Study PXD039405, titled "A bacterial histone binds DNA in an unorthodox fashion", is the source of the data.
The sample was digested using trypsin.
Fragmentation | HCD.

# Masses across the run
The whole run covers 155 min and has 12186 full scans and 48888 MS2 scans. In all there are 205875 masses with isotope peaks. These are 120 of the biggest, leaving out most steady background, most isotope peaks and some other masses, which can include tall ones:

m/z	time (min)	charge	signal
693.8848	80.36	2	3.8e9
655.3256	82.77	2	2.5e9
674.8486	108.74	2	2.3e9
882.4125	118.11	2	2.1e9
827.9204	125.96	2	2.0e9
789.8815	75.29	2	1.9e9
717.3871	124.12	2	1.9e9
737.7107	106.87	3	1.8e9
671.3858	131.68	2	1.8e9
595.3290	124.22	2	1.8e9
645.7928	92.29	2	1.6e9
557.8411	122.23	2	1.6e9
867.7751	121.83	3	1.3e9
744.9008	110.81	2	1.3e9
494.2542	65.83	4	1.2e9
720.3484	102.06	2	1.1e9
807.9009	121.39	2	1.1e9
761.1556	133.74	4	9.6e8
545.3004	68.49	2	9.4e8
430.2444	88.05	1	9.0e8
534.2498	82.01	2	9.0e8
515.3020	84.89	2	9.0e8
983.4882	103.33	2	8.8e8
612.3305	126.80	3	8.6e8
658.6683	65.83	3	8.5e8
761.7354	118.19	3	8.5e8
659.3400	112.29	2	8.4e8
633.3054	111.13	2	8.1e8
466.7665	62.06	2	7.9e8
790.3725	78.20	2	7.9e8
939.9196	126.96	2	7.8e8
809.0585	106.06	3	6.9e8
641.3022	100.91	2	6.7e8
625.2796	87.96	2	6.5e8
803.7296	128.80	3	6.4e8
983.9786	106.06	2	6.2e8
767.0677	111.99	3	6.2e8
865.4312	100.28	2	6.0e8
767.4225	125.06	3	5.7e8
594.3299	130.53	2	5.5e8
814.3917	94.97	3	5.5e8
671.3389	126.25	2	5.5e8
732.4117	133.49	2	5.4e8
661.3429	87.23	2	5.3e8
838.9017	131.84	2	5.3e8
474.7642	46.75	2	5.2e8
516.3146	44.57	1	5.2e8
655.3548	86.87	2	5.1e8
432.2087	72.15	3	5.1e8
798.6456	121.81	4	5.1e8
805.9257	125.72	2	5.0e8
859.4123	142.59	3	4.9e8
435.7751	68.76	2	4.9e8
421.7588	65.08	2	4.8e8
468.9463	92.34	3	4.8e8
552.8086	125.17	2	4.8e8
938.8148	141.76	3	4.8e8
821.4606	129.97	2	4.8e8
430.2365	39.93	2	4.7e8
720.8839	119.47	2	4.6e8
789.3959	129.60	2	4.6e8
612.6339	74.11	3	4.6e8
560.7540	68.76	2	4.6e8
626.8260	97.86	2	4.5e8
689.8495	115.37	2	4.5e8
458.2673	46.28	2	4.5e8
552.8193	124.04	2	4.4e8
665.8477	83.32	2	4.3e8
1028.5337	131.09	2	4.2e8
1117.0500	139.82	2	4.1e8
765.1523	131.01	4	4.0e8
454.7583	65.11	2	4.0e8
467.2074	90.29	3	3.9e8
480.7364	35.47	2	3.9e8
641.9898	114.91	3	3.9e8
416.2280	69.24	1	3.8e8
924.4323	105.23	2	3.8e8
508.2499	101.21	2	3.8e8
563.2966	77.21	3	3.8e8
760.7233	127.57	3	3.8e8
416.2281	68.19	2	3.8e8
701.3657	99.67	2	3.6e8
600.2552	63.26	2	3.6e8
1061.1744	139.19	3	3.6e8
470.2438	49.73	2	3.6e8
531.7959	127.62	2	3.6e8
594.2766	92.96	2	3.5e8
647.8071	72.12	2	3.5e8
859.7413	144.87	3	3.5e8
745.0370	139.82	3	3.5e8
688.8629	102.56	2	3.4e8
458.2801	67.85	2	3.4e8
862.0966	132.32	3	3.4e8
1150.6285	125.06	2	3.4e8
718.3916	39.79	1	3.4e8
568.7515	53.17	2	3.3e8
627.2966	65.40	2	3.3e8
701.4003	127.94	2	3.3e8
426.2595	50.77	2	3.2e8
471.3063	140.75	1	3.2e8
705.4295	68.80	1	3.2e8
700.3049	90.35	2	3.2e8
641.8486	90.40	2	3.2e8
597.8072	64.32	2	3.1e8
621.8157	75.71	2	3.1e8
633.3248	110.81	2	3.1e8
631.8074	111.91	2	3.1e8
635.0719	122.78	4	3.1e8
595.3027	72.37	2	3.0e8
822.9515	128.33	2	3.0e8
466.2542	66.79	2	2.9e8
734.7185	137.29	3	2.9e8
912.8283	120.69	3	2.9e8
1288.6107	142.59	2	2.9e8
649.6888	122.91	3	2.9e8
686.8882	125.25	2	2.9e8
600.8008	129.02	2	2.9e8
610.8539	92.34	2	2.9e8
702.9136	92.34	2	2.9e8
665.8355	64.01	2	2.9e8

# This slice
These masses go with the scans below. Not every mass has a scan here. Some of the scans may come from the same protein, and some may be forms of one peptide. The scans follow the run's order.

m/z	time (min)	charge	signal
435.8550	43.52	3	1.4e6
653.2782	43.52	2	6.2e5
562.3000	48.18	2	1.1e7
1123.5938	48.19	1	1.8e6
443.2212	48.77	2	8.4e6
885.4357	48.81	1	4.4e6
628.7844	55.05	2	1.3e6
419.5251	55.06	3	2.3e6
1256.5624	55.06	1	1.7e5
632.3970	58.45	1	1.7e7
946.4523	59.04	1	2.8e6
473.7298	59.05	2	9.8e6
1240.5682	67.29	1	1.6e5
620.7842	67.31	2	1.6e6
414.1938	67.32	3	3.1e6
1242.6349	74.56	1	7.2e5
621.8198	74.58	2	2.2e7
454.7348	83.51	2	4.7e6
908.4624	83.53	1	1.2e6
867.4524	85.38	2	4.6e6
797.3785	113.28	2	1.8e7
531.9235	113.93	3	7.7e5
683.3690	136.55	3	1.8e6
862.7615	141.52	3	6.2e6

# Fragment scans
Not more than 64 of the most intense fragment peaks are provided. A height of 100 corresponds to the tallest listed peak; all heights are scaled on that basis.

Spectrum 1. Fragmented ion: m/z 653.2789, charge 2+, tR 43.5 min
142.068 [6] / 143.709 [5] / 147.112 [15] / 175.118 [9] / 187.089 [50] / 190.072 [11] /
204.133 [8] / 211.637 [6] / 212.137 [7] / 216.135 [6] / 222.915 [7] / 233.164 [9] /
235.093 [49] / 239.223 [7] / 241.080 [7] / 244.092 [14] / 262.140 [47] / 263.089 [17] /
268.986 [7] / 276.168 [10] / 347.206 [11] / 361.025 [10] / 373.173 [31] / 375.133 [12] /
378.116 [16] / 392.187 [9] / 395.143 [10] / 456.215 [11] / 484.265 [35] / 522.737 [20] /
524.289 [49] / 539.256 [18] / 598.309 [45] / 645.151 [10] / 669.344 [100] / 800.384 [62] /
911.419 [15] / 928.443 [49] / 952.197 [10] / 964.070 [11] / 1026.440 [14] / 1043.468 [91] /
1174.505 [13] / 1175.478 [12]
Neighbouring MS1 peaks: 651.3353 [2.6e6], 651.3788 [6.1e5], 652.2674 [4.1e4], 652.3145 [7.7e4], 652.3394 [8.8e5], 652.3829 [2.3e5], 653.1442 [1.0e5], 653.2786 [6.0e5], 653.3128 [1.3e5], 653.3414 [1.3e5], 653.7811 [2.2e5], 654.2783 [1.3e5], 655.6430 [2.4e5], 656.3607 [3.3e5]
What each peak is:
175.118  y1 +R
276.168  y2 +T
347.206  y3 +A
484.265  y4 +H
598.309  y5 +N
669.344  y6 +A
800.384  y7 +M
928.443  y8 +Q
1043.468  y9 +D
1174.505  y10 +M
263.089  b2 +MM
378.116  b3 +D
392.187  y7-17^2
911.419  y8-17
456.215  y8-17^2
1026.440  y9-17
235.093  a2
244.092  int(DQ)
375.133  int(MDQ)
Possible sequences:
1. MMDQMANHATR (confident)

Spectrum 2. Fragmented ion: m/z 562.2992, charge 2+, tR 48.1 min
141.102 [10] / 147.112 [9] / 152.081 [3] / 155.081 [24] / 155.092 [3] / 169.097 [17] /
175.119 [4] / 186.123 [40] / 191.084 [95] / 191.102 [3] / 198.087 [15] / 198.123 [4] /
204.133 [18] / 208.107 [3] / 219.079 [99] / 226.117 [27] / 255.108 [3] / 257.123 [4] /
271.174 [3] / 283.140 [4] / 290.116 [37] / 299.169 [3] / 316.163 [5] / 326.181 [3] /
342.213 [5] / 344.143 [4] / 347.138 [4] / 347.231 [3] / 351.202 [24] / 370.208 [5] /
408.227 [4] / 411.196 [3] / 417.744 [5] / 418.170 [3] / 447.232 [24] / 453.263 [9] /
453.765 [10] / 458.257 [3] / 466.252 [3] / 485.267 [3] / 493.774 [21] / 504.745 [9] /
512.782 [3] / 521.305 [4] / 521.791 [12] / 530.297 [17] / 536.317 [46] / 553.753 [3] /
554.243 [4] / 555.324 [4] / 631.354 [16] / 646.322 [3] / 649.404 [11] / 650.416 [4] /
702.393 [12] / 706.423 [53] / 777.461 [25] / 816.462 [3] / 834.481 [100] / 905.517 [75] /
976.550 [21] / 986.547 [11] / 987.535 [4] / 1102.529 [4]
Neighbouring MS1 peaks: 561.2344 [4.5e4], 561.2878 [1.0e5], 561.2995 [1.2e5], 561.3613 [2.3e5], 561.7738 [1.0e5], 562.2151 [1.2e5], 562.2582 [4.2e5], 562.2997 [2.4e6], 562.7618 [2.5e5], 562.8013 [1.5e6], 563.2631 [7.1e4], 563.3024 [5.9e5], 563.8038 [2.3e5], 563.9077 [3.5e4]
What each peak is:
175.119  y1 +R
649.404  y5
706.423  y6 +G
777.461  y7 +A
905.517  y8 +Q
453.263  y8^2
976.550  y9 +A
219.079  b2 +M[Oxidation]A
347.138  b3 +Q
418.170  b4 +A
155.081  b2-64
283.140  b3-64
411.196  b5-64
191.084  a2
530.297  p-64^2
257.123  int(QAG)
Possible sequences:
1. M[Oxidation]AQAGFILTR (fairly confident)

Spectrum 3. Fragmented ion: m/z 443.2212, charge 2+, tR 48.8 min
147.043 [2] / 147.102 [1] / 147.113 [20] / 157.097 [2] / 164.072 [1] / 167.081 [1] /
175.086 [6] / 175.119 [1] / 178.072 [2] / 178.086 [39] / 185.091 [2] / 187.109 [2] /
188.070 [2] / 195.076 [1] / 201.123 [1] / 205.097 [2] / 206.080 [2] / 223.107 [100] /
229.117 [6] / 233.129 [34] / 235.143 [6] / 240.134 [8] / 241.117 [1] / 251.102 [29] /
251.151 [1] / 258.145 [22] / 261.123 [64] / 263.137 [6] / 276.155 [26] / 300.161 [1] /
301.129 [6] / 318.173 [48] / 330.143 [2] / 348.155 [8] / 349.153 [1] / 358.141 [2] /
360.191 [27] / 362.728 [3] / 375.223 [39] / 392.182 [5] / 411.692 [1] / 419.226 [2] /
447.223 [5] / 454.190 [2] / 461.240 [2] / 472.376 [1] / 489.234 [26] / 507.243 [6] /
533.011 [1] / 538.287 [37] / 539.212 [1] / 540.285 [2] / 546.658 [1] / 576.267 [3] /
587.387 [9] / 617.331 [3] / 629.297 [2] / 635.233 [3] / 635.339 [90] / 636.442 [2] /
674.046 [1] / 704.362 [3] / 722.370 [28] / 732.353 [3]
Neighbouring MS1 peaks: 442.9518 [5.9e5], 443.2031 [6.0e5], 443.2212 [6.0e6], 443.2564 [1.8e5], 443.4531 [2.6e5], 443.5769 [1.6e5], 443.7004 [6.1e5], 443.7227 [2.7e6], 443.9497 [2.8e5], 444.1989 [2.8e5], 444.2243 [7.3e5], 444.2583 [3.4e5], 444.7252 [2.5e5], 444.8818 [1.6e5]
What each peak is:
147.113  y1 +K
276.155  y2 +E
375.223  y3 +V
538.287  y4 +Y
635.339  y5 +P
318.173  y5^2
722.370  y6 +S
251.102  b2 +YS
348.155  b3 +P
258.145  y2-18
617.331  y5-18
704.362  y6-18
330.143  b3-18
223.107  a2
157.097  int(SP-28)
167.081  int(SP-18)
185.091  int(SP)
201.123  int(VE-28)
229.117  int(VE)
233.129  int(PY-28)
235.143  int(YV-28)
261.123  int(PY)
263.137  int(YV)
360.191  int(PYV)
392.182  int(YVE)
447.223  int(SPYV)
489.234  int(PYVE)
Possible sequences:
1. YSPYVEK (confident)

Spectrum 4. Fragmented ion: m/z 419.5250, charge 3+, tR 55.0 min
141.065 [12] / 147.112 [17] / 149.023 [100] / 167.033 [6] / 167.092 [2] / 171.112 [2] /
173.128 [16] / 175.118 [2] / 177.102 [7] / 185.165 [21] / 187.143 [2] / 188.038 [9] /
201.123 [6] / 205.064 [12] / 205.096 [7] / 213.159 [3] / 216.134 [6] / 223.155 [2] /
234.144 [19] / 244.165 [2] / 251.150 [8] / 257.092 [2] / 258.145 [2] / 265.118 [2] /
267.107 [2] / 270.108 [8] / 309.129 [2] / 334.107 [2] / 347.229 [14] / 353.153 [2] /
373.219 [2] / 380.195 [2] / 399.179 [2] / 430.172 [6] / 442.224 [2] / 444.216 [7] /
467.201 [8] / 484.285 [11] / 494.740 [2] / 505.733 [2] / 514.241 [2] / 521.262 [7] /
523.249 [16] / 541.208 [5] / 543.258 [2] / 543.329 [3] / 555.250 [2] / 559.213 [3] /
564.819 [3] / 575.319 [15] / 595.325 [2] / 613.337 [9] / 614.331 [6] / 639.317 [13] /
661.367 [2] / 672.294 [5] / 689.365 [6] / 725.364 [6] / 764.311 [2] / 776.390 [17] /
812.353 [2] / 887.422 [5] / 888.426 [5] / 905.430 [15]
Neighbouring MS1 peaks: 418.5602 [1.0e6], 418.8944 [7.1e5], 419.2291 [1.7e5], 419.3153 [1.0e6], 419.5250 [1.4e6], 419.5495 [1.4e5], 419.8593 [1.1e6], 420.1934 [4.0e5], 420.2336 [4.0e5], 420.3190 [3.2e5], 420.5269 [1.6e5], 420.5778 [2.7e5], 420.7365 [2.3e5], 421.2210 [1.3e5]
What each peak is:
147.112  y1 +K
234.144  y2 +S
347.229  y3 +L
484.285  y4 +H
613.337  y5 +E
776.390  y6 +Y
905.430  y7 +E
555.250  y9^2 +GM[Oxidation]
205.096  b2 +FG
216.134  y2-18
595.325  y5-18
887.422  y7-18
444.216  y7-18^2
523.249  y9-64^2
177.102  a2
334.107  int(GM[Oxidation]E)
380.195  int(EHL)
430.172  int(YEH)
543.258  int(YEHL)
559.213  int(EYEH)
888.426  y7-18 iso1
Possible sequences:
1. FGM[Oxidation]EYEHLSK (confident)

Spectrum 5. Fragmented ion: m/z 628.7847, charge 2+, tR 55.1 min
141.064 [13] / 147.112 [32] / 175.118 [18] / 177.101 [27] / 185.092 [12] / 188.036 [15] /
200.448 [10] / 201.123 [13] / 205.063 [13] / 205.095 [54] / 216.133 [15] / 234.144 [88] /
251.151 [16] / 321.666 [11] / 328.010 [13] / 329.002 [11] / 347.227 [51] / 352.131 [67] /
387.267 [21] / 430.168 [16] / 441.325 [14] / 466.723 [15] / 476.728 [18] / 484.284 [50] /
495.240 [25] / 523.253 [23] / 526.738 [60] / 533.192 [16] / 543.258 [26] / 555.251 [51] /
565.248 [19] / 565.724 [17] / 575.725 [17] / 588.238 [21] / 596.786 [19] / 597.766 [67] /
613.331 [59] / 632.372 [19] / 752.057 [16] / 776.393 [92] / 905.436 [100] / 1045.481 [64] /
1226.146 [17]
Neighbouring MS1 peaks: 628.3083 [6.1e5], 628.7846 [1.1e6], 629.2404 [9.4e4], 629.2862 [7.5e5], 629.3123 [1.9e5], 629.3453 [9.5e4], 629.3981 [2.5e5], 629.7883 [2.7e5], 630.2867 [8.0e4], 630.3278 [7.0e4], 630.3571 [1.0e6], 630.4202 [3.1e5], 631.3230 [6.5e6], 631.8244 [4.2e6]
Same neutral mass as scan 4, in a different charge state and at about the same time. Recurring here: scan 4's y1, y2, y3, y4, y5, y6, y7 and y9^2.
What each peak is:
147.112  y1 +K
234.144  y2 +S
347.227  y3 +L
484.284  y4 +H
613.331  y5 +E
776.393  y6 +Y
905.436  y7 +E
526.738  y8^2 +M[Oxidation]
555.251  y9^2 +G
205.095  b2 +FG
352.131  b3 +M[Oxidation]
216.133  y2-18
523.253  y9-64^2
177.101  a2
596.786  p-64^2
201.123  int(LS)
205.063  int(GM[Oxidation])
251.151  int(HL)
430.168  int(YEH)
543.258  int(YEHL)
Possible sequences:
1. FGM[Oxidation]EYEHLSK (confident)

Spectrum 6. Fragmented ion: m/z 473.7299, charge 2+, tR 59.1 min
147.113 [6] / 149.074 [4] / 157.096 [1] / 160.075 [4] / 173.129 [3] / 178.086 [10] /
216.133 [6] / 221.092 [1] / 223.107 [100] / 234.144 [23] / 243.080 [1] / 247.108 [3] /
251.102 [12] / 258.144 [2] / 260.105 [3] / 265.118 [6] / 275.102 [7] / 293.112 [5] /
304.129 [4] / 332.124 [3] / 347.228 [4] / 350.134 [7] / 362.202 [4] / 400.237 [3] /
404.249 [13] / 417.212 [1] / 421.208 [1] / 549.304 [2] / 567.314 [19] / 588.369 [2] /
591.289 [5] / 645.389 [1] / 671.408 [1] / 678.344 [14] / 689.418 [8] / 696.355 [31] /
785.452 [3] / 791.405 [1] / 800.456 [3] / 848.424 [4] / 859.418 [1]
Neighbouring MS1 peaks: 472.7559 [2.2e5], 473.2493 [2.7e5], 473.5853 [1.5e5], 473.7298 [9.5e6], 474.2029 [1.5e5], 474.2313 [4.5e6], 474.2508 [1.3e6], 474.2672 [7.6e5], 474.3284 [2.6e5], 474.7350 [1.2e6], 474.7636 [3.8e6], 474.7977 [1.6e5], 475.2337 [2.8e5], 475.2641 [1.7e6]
What each peak is:
147.113  y1 +K
234.144  y2 +S
347.228  y3 +L
404.249  y4 +G
567.314  y5 +Y
696.355  y6 +E
859.418  y7 +Y
251.102  b2 +SY
216.133  y2-18
549.304  y5-18
678.344  y6-18
421.208  y7-18^2
223.107  a2
221.092  int(YG)
258.144  int(GLS)
265.118  int(YE-28)
275.102  int(YE-18)
293.112  int(YE)
332.124  int(EYG-18)
350.134  int(EYG)
Possible sequences:
1. SYEYGLSK (confident)

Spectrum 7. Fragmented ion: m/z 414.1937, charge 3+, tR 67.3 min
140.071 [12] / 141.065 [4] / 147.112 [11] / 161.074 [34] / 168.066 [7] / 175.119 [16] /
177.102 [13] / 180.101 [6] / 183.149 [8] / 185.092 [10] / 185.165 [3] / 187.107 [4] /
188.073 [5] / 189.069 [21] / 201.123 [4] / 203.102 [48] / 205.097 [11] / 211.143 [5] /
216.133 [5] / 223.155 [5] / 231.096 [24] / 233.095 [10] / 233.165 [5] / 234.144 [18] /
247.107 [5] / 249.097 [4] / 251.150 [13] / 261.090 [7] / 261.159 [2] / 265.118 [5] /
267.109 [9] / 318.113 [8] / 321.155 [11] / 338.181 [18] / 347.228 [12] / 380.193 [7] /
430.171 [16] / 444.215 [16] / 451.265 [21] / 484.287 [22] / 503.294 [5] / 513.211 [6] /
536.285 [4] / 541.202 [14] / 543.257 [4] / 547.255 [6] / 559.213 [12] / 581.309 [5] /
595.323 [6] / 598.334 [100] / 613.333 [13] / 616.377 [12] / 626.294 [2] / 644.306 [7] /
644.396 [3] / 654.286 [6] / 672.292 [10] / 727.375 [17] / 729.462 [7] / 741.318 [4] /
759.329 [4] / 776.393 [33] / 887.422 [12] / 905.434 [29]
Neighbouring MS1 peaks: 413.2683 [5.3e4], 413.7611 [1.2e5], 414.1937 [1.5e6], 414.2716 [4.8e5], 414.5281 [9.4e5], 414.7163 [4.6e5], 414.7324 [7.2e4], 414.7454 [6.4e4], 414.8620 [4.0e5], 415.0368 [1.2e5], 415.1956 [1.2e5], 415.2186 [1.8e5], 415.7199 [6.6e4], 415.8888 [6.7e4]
Relative to scan 4, the neutral mass is about 15.99 Da lighter. The peaks in common include that scan's b2, y1, y2, y3, y4, y5, y6 and y7. Moved by the same mass, divided by the ion's charge: scan 4's y9^2 to 547.255.
What each peak is:
147.112  y1 +K
234.144  y2 +S
347.228  y3 +L
484.287  y4 +H
613.333  y5 +E
776.393  y6 +Y
905.434  y7 +E
547.255  y9^2 +GM
205.097  b2 +FG
216.133  y2-18
595.323  y5-18
887.422  y7-18
444.215  y7-18^2
177.102  a2
318.113  int(GME)
338.181  int(HLS)
380.193  int(EHL)
430.171  int(YEH)
543.257  int(YEHL)
559.213  int(EYEH)
Possible sequences:
1. FGMEYEHLSK (confident)

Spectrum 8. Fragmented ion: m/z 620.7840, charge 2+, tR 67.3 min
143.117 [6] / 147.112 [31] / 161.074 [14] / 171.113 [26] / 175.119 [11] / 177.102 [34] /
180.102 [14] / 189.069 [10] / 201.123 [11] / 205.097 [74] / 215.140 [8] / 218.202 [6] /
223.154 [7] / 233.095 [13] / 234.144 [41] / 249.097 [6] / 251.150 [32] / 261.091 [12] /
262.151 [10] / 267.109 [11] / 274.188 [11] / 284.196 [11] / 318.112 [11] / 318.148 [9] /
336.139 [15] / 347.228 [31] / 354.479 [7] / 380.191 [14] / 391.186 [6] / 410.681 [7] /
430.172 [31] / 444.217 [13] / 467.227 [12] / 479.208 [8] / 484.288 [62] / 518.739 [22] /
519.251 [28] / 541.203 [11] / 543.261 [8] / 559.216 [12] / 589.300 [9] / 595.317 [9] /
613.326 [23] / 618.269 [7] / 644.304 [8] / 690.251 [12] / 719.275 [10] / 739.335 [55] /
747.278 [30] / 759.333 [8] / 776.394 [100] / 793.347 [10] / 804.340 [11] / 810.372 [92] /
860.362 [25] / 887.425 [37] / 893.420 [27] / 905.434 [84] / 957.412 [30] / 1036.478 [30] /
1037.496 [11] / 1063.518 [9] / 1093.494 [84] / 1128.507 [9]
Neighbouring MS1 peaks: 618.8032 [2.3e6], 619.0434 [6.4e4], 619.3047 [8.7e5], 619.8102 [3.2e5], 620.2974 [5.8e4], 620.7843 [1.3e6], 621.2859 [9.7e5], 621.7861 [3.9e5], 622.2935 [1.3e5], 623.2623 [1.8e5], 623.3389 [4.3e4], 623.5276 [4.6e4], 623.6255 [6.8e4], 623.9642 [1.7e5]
Same neutral mass as scan 7, at another charge and at about the same time. Recurring here: that scan's b2, y1, y2, y3, y4, y5, y6 and y7.
What each peak is:
147.112  y1 +K
234.144  y2 +S
347.228  y3 +L
484.288  y4 +H
613.326  y5 +E
776.394  y6 +Y
905.434  y7 +E
1036.478  y8 +M
518.739  y8^2
1093.494  y9 +G
205.097  b2 +FG
336.139  b3 +M
595.317  y5-18
380.191  y6-17^2
887.425  y7-18
444.217  y7-18^2
177.102  a2
161.074  int(GM-28)
189.069  int(GM)
201.123  int(LS)
223.154  int(HL-28)
233.095  int(ME-28)
249.097  int(EH-18)
251.150  int(HL)
261.091  int(ME)
267.109  int(EH)
318.112  int(GME)
430.172  int(YEH)
467.227  int(EHLS)
559.216  int(EYEH)
Possible sequences:
1. FGMEYEHLSK (fairly confident)
Probably co-isolated: LGLM[Oxidation]AGYQESR, charge 2, m/z 620.80; its peaks: b2 171.113, y1 175.119, y2 262.151, b3 284.196, y4 519.251, y6 739.335, y7 810.372, y8 957.412

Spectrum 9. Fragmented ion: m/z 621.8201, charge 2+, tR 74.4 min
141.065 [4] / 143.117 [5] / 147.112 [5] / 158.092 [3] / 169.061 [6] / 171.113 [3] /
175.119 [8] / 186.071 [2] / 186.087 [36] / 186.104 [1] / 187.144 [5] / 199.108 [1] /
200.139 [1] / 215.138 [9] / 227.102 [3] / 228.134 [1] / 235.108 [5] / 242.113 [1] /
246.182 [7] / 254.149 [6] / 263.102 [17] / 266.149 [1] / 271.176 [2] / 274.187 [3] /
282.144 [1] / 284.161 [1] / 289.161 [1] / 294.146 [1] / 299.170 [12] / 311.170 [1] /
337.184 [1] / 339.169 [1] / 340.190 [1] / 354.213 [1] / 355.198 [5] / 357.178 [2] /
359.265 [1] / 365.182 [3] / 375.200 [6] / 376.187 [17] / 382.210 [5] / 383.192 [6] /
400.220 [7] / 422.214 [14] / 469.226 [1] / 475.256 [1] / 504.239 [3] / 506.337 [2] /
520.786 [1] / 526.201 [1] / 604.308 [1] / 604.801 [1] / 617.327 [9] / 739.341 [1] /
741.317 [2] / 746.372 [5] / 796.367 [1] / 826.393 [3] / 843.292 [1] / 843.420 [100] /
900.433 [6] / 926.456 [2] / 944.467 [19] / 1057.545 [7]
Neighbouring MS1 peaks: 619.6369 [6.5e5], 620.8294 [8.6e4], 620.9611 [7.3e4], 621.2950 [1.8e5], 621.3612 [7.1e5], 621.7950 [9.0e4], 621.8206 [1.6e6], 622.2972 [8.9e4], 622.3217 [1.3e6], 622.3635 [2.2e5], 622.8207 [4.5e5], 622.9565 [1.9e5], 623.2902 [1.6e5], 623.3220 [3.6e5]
What each peak is:
175.119  y1 +R
375.200  y3 +AE
504.239  y4 +E
617.327  y5 +L
746.372  y6 +E
843.420  y7 +P
422.214  y7^2
944.467  y8 +T
1057.545  y9 +L
186.087  b2 +AN
299.170  b3 +L
400.220  b4 +T
826.393  y7-17
926.456  y8-18
169.061  b2-17
282.144  b3-17
382.210  b4-18
383.192  b4-17
158.092  a2
271.176  a3
171.113  int(TP-28)
187.144  int(LT-28)
199.108  int(TP)
200.139  int(NL-28)
215.138  int(LT)
227.102  int(PE)
228.134  int(NL)
469.226  int(PELE)
Possible sequences:
1. ANLTPELEAER (confident)

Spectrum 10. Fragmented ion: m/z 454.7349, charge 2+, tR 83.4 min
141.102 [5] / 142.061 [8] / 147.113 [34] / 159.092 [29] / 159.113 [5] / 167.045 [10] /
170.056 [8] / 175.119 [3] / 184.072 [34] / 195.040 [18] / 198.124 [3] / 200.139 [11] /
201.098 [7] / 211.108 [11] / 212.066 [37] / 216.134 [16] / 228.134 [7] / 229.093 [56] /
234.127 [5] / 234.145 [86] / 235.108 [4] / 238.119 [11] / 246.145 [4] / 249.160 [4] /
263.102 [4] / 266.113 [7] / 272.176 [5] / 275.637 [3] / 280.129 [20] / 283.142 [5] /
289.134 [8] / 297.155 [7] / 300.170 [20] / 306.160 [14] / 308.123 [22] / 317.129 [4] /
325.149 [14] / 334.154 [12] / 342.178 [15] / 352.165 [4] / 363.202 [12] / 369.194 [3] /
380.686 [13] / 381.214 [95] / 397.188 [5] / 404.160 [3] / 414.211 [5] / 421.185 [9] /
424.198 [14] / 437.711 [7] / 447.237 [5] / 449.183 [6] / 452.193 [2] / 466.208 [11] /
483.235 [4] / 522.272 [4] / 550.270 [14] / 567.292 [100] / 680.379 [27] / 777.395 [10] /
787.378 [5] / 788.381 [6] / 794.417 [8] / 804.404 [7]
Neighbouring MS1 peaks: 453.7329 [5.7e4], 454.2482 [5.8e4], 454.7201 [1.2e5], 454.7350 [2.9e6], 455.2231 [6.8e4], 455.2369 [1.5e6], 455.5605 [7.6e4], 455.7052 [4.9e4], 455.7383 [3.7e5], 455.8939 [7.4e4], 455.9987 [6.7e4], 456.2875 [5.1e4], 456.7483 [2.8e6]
What each peak is:
147.113  y1 +K
234.145  y2 +S
381.214  y3 +F
567.292  y4 +W
680.379  y5 +I
794.417  y6 +N
229.093  b2 +NN
342.178  b3 +I
216.134  y2-18
363.202  y3-18
550.270  y4-17
275.637  y4-17^2
777.395  y6-17
212.066  b2-17
325.149  b3-17
201.098  a2
200.139  int(NI-28)
228.134  int(NI)
235.108  int(FS)
272.176  int(IW-28)
300.170  int(IW)
306.160  int(WF-28)
334.154  int(WF)
414.211  int(NIW)
421.185  int(WFS)
447.237  int(IWF)
159.092  imm W
Possible sequences:
1. NNIWFSK (confident)

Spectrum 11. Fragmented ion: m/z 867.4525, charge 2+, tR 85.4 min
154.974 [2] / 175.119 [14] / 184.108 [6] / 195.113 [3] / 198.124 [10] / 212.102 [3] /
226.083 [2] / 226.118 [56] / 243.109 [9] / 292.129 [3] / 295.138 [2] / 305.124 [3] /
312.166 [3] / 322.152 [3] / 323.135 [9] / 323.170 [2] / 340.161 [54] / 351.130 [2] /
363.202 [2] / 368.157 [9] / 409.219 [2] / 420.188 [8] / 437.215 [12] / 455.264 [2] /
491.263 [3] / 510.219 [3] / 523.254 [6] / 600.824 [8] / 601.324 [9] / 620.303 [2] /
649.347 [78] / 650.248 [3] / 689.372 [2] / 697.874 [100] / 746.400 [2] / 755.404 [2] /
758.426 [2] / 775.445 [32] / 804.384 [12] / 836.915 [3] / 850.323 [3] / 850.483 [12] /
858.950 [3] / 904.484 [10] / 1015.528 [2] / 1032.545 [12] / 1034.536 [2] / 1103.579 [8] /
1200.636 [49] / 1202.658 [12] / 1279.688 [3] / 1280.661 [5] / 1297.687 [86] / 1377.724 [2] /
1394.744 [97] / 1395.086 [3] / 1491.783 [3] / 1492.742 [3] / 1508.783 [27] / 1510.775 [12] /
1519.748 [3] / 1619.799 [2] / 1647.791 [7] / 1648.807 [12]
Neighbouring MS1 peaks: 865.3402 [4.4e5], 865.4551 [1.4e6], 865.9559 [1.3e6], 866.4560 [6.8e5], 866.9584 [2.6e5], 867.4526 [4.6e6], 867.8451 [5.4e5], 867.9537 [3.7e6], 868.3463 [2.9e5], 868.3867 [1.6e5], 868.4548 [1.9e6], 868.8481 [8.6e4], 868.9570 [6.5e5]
What each peak is:
175.119  y1 +R
775.445  y6
904.484  y7 +E
1032.545  y8 +Q
1103.579  y9 +A
1200.636  y10 +P
600.824  y10^2
1297.687  y11 +P
649.347  y11^2
1394.744  y12 +P
697.874  y12^2
1508.783  y13 +N
226.118  b2 +PQ
340.161  b3 +N
437.215  b4 +P
758.426  y6-17
1015.528  y8-17
1279.688  y11-18
1280.661  y11-17
1377.724  y12-17
322.152  b3-18
323.135  b3-17
420.188  b4-17
198.124  a2
312.166  a3
409.219  a4
184.108  int(NP-28)
195.113  int(PP)
212.102  int(NP)
243.109  int(QN)
363.202  int(PPPA)
491.263  int(PPPAQ)
523.254  int(PPAQE)
620.303  int(PPPAQE)
601.324  y10^2 iso1
Possible sequences:
1. PQNPPPAQEPNYLLR (confident)

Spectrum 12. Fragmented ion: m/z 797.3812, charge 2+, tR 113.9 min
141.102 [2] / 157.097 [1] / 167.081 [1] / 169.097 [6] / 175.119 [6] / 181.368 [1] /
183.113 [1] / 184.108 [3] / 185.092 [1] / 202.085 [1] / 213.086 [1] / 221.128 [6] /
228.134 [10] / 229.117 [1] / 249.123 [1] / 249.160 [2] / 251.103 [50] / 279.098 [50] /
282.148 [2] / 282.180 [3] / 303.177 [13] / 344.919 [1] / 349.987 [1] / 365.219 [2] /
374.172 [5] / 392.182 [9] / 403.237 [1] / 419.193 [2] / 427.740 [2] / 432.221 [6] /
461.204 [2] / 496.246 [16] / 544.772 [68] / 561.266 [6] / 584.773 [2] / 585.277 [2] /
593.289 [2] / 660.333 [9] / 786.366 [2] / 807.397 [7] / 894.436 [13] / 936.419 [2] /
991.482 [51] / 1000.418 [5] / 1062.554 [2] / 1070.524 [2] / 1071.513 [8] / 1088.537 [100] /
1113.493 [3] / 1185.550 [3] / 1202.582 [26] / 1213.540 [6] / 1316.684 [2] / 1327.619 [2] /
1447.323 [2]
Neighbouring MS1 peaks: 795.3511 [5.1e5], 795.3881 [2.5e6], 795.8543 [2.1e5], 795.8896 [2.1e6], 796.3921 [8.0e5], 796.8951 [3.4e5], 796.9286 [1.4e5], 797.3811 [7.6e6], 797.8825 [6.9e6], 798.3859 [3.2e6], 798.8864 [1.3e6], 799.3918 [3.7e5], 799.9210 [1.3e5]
What each peak is:
175.119  y1 +R
303.177  y2 +Q
432.221  y3 +E
561.266  y4 +E
660.333  y5 +V
807.397  y6 +F
894.436  y7 +S
991.482  y8 +P
496.246  y8^2
1088.537  y9 +P
544.772  y9^2
1202.582  y10 +N
279.098  b2 +DY
392.182  b3 +I
1070.524  y9-18
1071.513  y9-17
1185.550  y10-17
374.172  b3-18
251.103  a2
157.097  int(PS-28)
167.081  int(PS-18)
185.092  int(PS)
228.134  int(IN)
229.117  int(VE)
Possible sequences:
1. DYINPPSFVEEQR (confident)

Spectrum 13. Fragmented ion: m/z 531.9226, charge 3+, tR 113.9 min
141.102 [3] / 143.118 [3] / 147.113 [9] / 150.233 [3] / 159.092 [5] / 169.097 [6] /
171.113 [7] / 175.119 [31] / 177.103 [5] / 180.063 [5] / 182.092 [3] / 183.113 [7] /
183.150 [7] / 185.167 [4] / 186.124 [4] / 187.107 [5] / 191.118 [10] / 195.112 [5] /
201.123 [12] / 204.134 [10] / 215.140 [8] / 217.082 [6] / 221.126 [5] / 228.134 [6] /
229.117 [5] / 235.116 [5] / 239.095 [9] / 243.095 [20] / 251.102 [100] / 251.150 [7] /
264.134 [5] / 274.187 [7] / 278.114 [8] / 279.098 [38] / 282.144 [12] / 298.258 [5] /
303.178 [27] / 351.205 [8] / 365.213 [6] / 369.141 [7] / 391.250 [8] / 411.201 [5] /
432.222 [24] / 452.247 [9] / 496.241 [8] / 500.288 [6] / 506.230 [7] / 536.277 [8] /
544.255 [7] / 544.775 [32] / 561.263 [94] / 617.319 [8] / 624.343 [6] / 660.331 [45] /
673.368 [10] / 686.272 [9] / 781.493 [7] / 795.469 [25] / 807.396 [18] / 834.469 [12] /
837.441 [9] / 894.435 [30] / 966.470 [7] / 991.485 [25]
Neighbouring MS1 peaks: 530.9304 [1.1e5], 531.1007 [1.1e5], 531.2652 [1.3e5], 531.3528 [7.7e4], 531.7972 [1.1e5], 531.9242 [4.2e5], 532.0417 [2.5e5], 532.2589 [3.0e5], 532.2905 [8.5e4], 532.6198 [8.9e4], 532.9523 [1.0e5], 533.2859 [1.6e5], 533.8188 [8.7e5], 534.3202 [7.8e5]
Same neutral mass as scan 12, at another charge and at about the same time. Recurring here: that scan's y3, y4, y5, y6, y7, y8, y8^2 and y9^2.
What each peak is:
175.119  y1 +R
303.178  y2 +Q
432.222  y3 +E
561.263  y4 +E
660.331  y5 +V
807.396  y6 +F
894.435  y7 +S
991.485  y8 +P
496.241  y8^2
544.775  y9^2 +P
279.098  b2 +DY
506.230  b4 +IN
251.102  a2
195.112  int(PP)
201.123  int(VE-28)
228.134  int(IN)
229.117  int(VE)
264.134  int(PPS-18)
282.144  int(PPS)
Possible sequences:
1. DYINPPSFVEEQR (confident)

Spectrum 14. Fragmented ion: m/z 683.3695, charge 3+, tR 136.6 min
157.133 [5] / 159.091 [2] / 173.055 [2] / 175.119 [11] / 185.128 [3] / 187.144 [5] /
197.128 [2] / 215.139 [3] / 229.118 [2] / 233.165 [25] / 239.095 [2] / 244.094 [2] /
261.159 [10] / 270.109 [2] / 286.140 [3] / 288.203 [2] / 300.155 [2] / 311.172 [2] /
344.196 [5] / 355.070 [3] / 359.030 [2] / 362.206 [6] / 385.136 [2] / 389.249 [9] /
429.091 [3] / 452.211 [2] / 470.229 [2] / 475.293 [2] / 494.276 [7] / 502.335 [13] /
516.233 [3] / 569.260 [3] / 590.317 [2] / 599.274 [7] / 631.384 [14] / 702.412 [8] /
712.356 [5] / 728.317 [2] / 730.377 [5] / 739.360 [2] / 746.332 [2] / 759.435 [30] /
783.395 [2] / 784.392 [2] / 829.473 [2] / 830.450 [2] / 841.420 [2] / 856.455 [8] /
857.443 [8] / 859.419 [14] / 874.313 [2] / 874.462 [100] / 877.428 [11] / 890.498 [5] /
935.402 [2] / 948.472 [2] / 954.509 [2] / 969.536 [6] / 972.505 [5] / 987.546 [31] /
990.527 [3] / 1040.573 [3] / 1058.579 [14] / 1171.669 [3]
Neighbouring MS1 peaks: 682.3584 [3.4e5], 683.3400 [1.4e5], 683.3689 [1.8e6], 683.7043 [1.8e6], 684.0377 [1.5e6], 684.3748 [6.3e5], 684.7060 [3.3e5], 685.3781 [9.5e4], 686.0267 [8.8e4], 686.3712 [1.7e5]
What each peak is: nothing assigned
Possible sequences: no reliable match

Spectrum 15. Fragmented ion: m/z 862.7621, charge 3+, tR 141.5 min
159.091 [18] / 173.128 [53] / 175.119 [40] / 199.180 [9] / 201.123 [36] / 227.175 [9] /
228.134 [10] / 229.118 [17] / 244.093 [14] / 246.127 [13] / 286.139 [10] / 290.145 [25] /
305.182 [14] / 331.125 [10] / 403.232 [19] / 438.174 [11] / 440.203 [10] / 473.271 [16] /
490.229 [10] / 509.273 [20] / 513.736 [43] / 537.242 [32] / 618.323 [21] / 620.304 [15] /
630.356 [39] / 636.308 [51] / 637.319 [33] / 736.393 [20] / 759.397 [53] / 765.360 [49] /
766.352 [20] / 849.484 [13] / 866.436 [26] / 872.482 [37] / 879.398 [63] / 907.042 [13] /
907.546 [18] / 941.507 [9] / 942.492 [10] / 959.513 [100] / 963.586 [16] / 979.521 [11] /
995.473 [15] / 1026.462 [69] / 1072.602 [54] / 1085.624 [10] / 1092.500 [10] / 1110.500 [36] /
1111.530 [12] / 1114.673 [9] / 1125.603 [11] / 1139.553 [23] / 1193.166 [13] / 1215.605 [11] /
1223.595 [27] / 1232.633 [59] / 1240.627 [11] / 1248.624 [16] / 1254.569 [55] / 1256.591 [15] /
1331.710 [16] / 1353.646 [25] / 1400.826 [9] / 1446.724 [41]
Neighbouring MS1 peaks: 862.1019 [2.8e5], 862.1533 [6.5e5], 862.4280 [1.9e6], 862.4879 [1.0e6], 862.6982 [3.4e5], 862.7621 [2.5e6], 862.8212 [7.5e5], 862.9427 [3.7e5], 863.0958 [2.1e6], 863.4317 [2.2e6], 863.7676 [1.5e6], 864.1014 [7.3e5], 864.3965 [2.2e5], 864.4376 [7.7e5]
What each peak is:
175.119  y1 +R
290.145  y2 +D
403.232  y3 +I
630.356  y5 +NL
759.397  y6 +E
872.482  y7 +L
959.513  y8 +S
1072.602  y9 +L
1232.633  y10 +C[Carbamidomethyl]
1331.710  y11 +V
1446.724  y12 +D
438.174  b4
537.242  b5 +V
636.308  b6 +V
765.360  b7 +E
879.398  b8 +N
440.203  b8^2
1026.462  b9 +F
513.736  b9^2
1139.553  b10 +I
1254.569  b11 +D
1353.646  b12 +V
941.507  y8-18
942.492  y8-17
1215.605  y10-17
173.128  int(LS-28)
199.180  int(LI-28)
201.123  int(LS)
227.175  int(LI)
228.134  int(NL)
229.118  int(VE)
244.093  int(QD)
490.229  int(VENF)
Possible sequences:
1. HGQDVVENFIDVC[Carbamidomethyl]LSLENLIDR picked at isotope +1 (confident)

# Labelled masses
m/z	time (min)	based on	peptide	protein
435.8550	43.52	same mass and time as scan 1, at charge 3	MMDQMANHATR	Putative sporulation protein R (Q6MR68)
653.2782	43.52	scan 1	MMDQMANHATR	Putative sporulation protein R (Q6MR68)
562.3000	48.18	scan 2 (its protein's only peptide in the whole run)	M[Oxidation]AQAGFILTR	polB (rests on one peptide)
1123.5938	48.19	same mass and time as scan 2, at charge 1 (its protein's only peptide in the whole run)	M[Oxidation]AQAGFILTR	polB (rests on one peptide)
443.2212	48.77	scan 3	YSPYVEK	Putative sporulation protein R (Q6MR68)
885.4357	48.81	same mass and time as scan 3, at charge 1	YSPYVEK	Putative sporulation protein R (Q6MR68)
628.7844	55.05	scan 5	FGM[Oxidation]EYEHLSK	Putative sporulation protein R (Q6MR68)
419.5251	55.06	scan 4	FGM[Oxidation]EYEHLSK	Putative sporulation protein R (Q6MR68)
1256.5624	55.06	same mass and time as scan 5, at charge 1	FGM[Oxidation]EYEHLSK	Putative sporulation protein R (Q6MR68)
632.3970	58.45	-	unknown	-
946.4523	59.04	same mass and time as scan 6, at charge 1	SYEYGLSK	Putative sporulation protein R (Q6MR68)
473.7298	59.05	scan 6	SYEYGLSK	Putative sporulation protein R (Q6MR68)
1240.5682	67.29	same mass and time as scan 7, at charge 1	FGMEYEHLSK	Putative sporulation protein R (Q6MR68)
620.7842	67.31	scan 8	FGMEYEHLSK	Putative sporulation protein R (Q6MR68)
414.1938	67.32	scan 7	FGMEYEHLSK	Putative sporulation protein R (Q6MR68)
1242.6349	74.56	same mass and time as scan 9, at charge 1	ANLTPELEAER	Putative sporulation protein R (Q6MR68)
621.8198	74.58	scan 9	ANLTPELEAER	Putative sporulation protein R (Q6MR68)
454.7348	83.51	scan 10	NNIWFSK	Putative sporulation protein R (Q6MR68)
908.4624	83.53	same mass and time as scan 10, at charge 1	NNIWFSK	Putative sporulation protein R (Q6MR68)
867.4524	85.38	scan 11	PQNPPPAQEPNYLLR	Putative sporulation protein R (Q6MR68)
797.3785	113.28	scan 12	DYINPPSFVEEQR	Putative sporulation protein R (Q6MR68)
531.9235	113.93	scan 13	DYINPPSFVEEQR	Putative sporulation protein R (Q6MR68)
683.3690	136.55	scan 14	unknown	-
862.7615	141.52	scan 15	HGQDVVENFIDVC[Carbamidomethyl]LSLENLIDR picked at isotope +1	Putative sporulation protein R (Q6MR68)

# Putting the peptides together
- Scans 1, 3, 4, 5, 6, 7, 8, 9, 10, 11, 12, 13 and 15: 9 peptides of Putative sporulation protein R (Bd0231, Q6MR68). These scans cover residues 2-12, 57-74, 114-120, 125-135, 143-171, 176-190 and 198-210 of its 509 residues.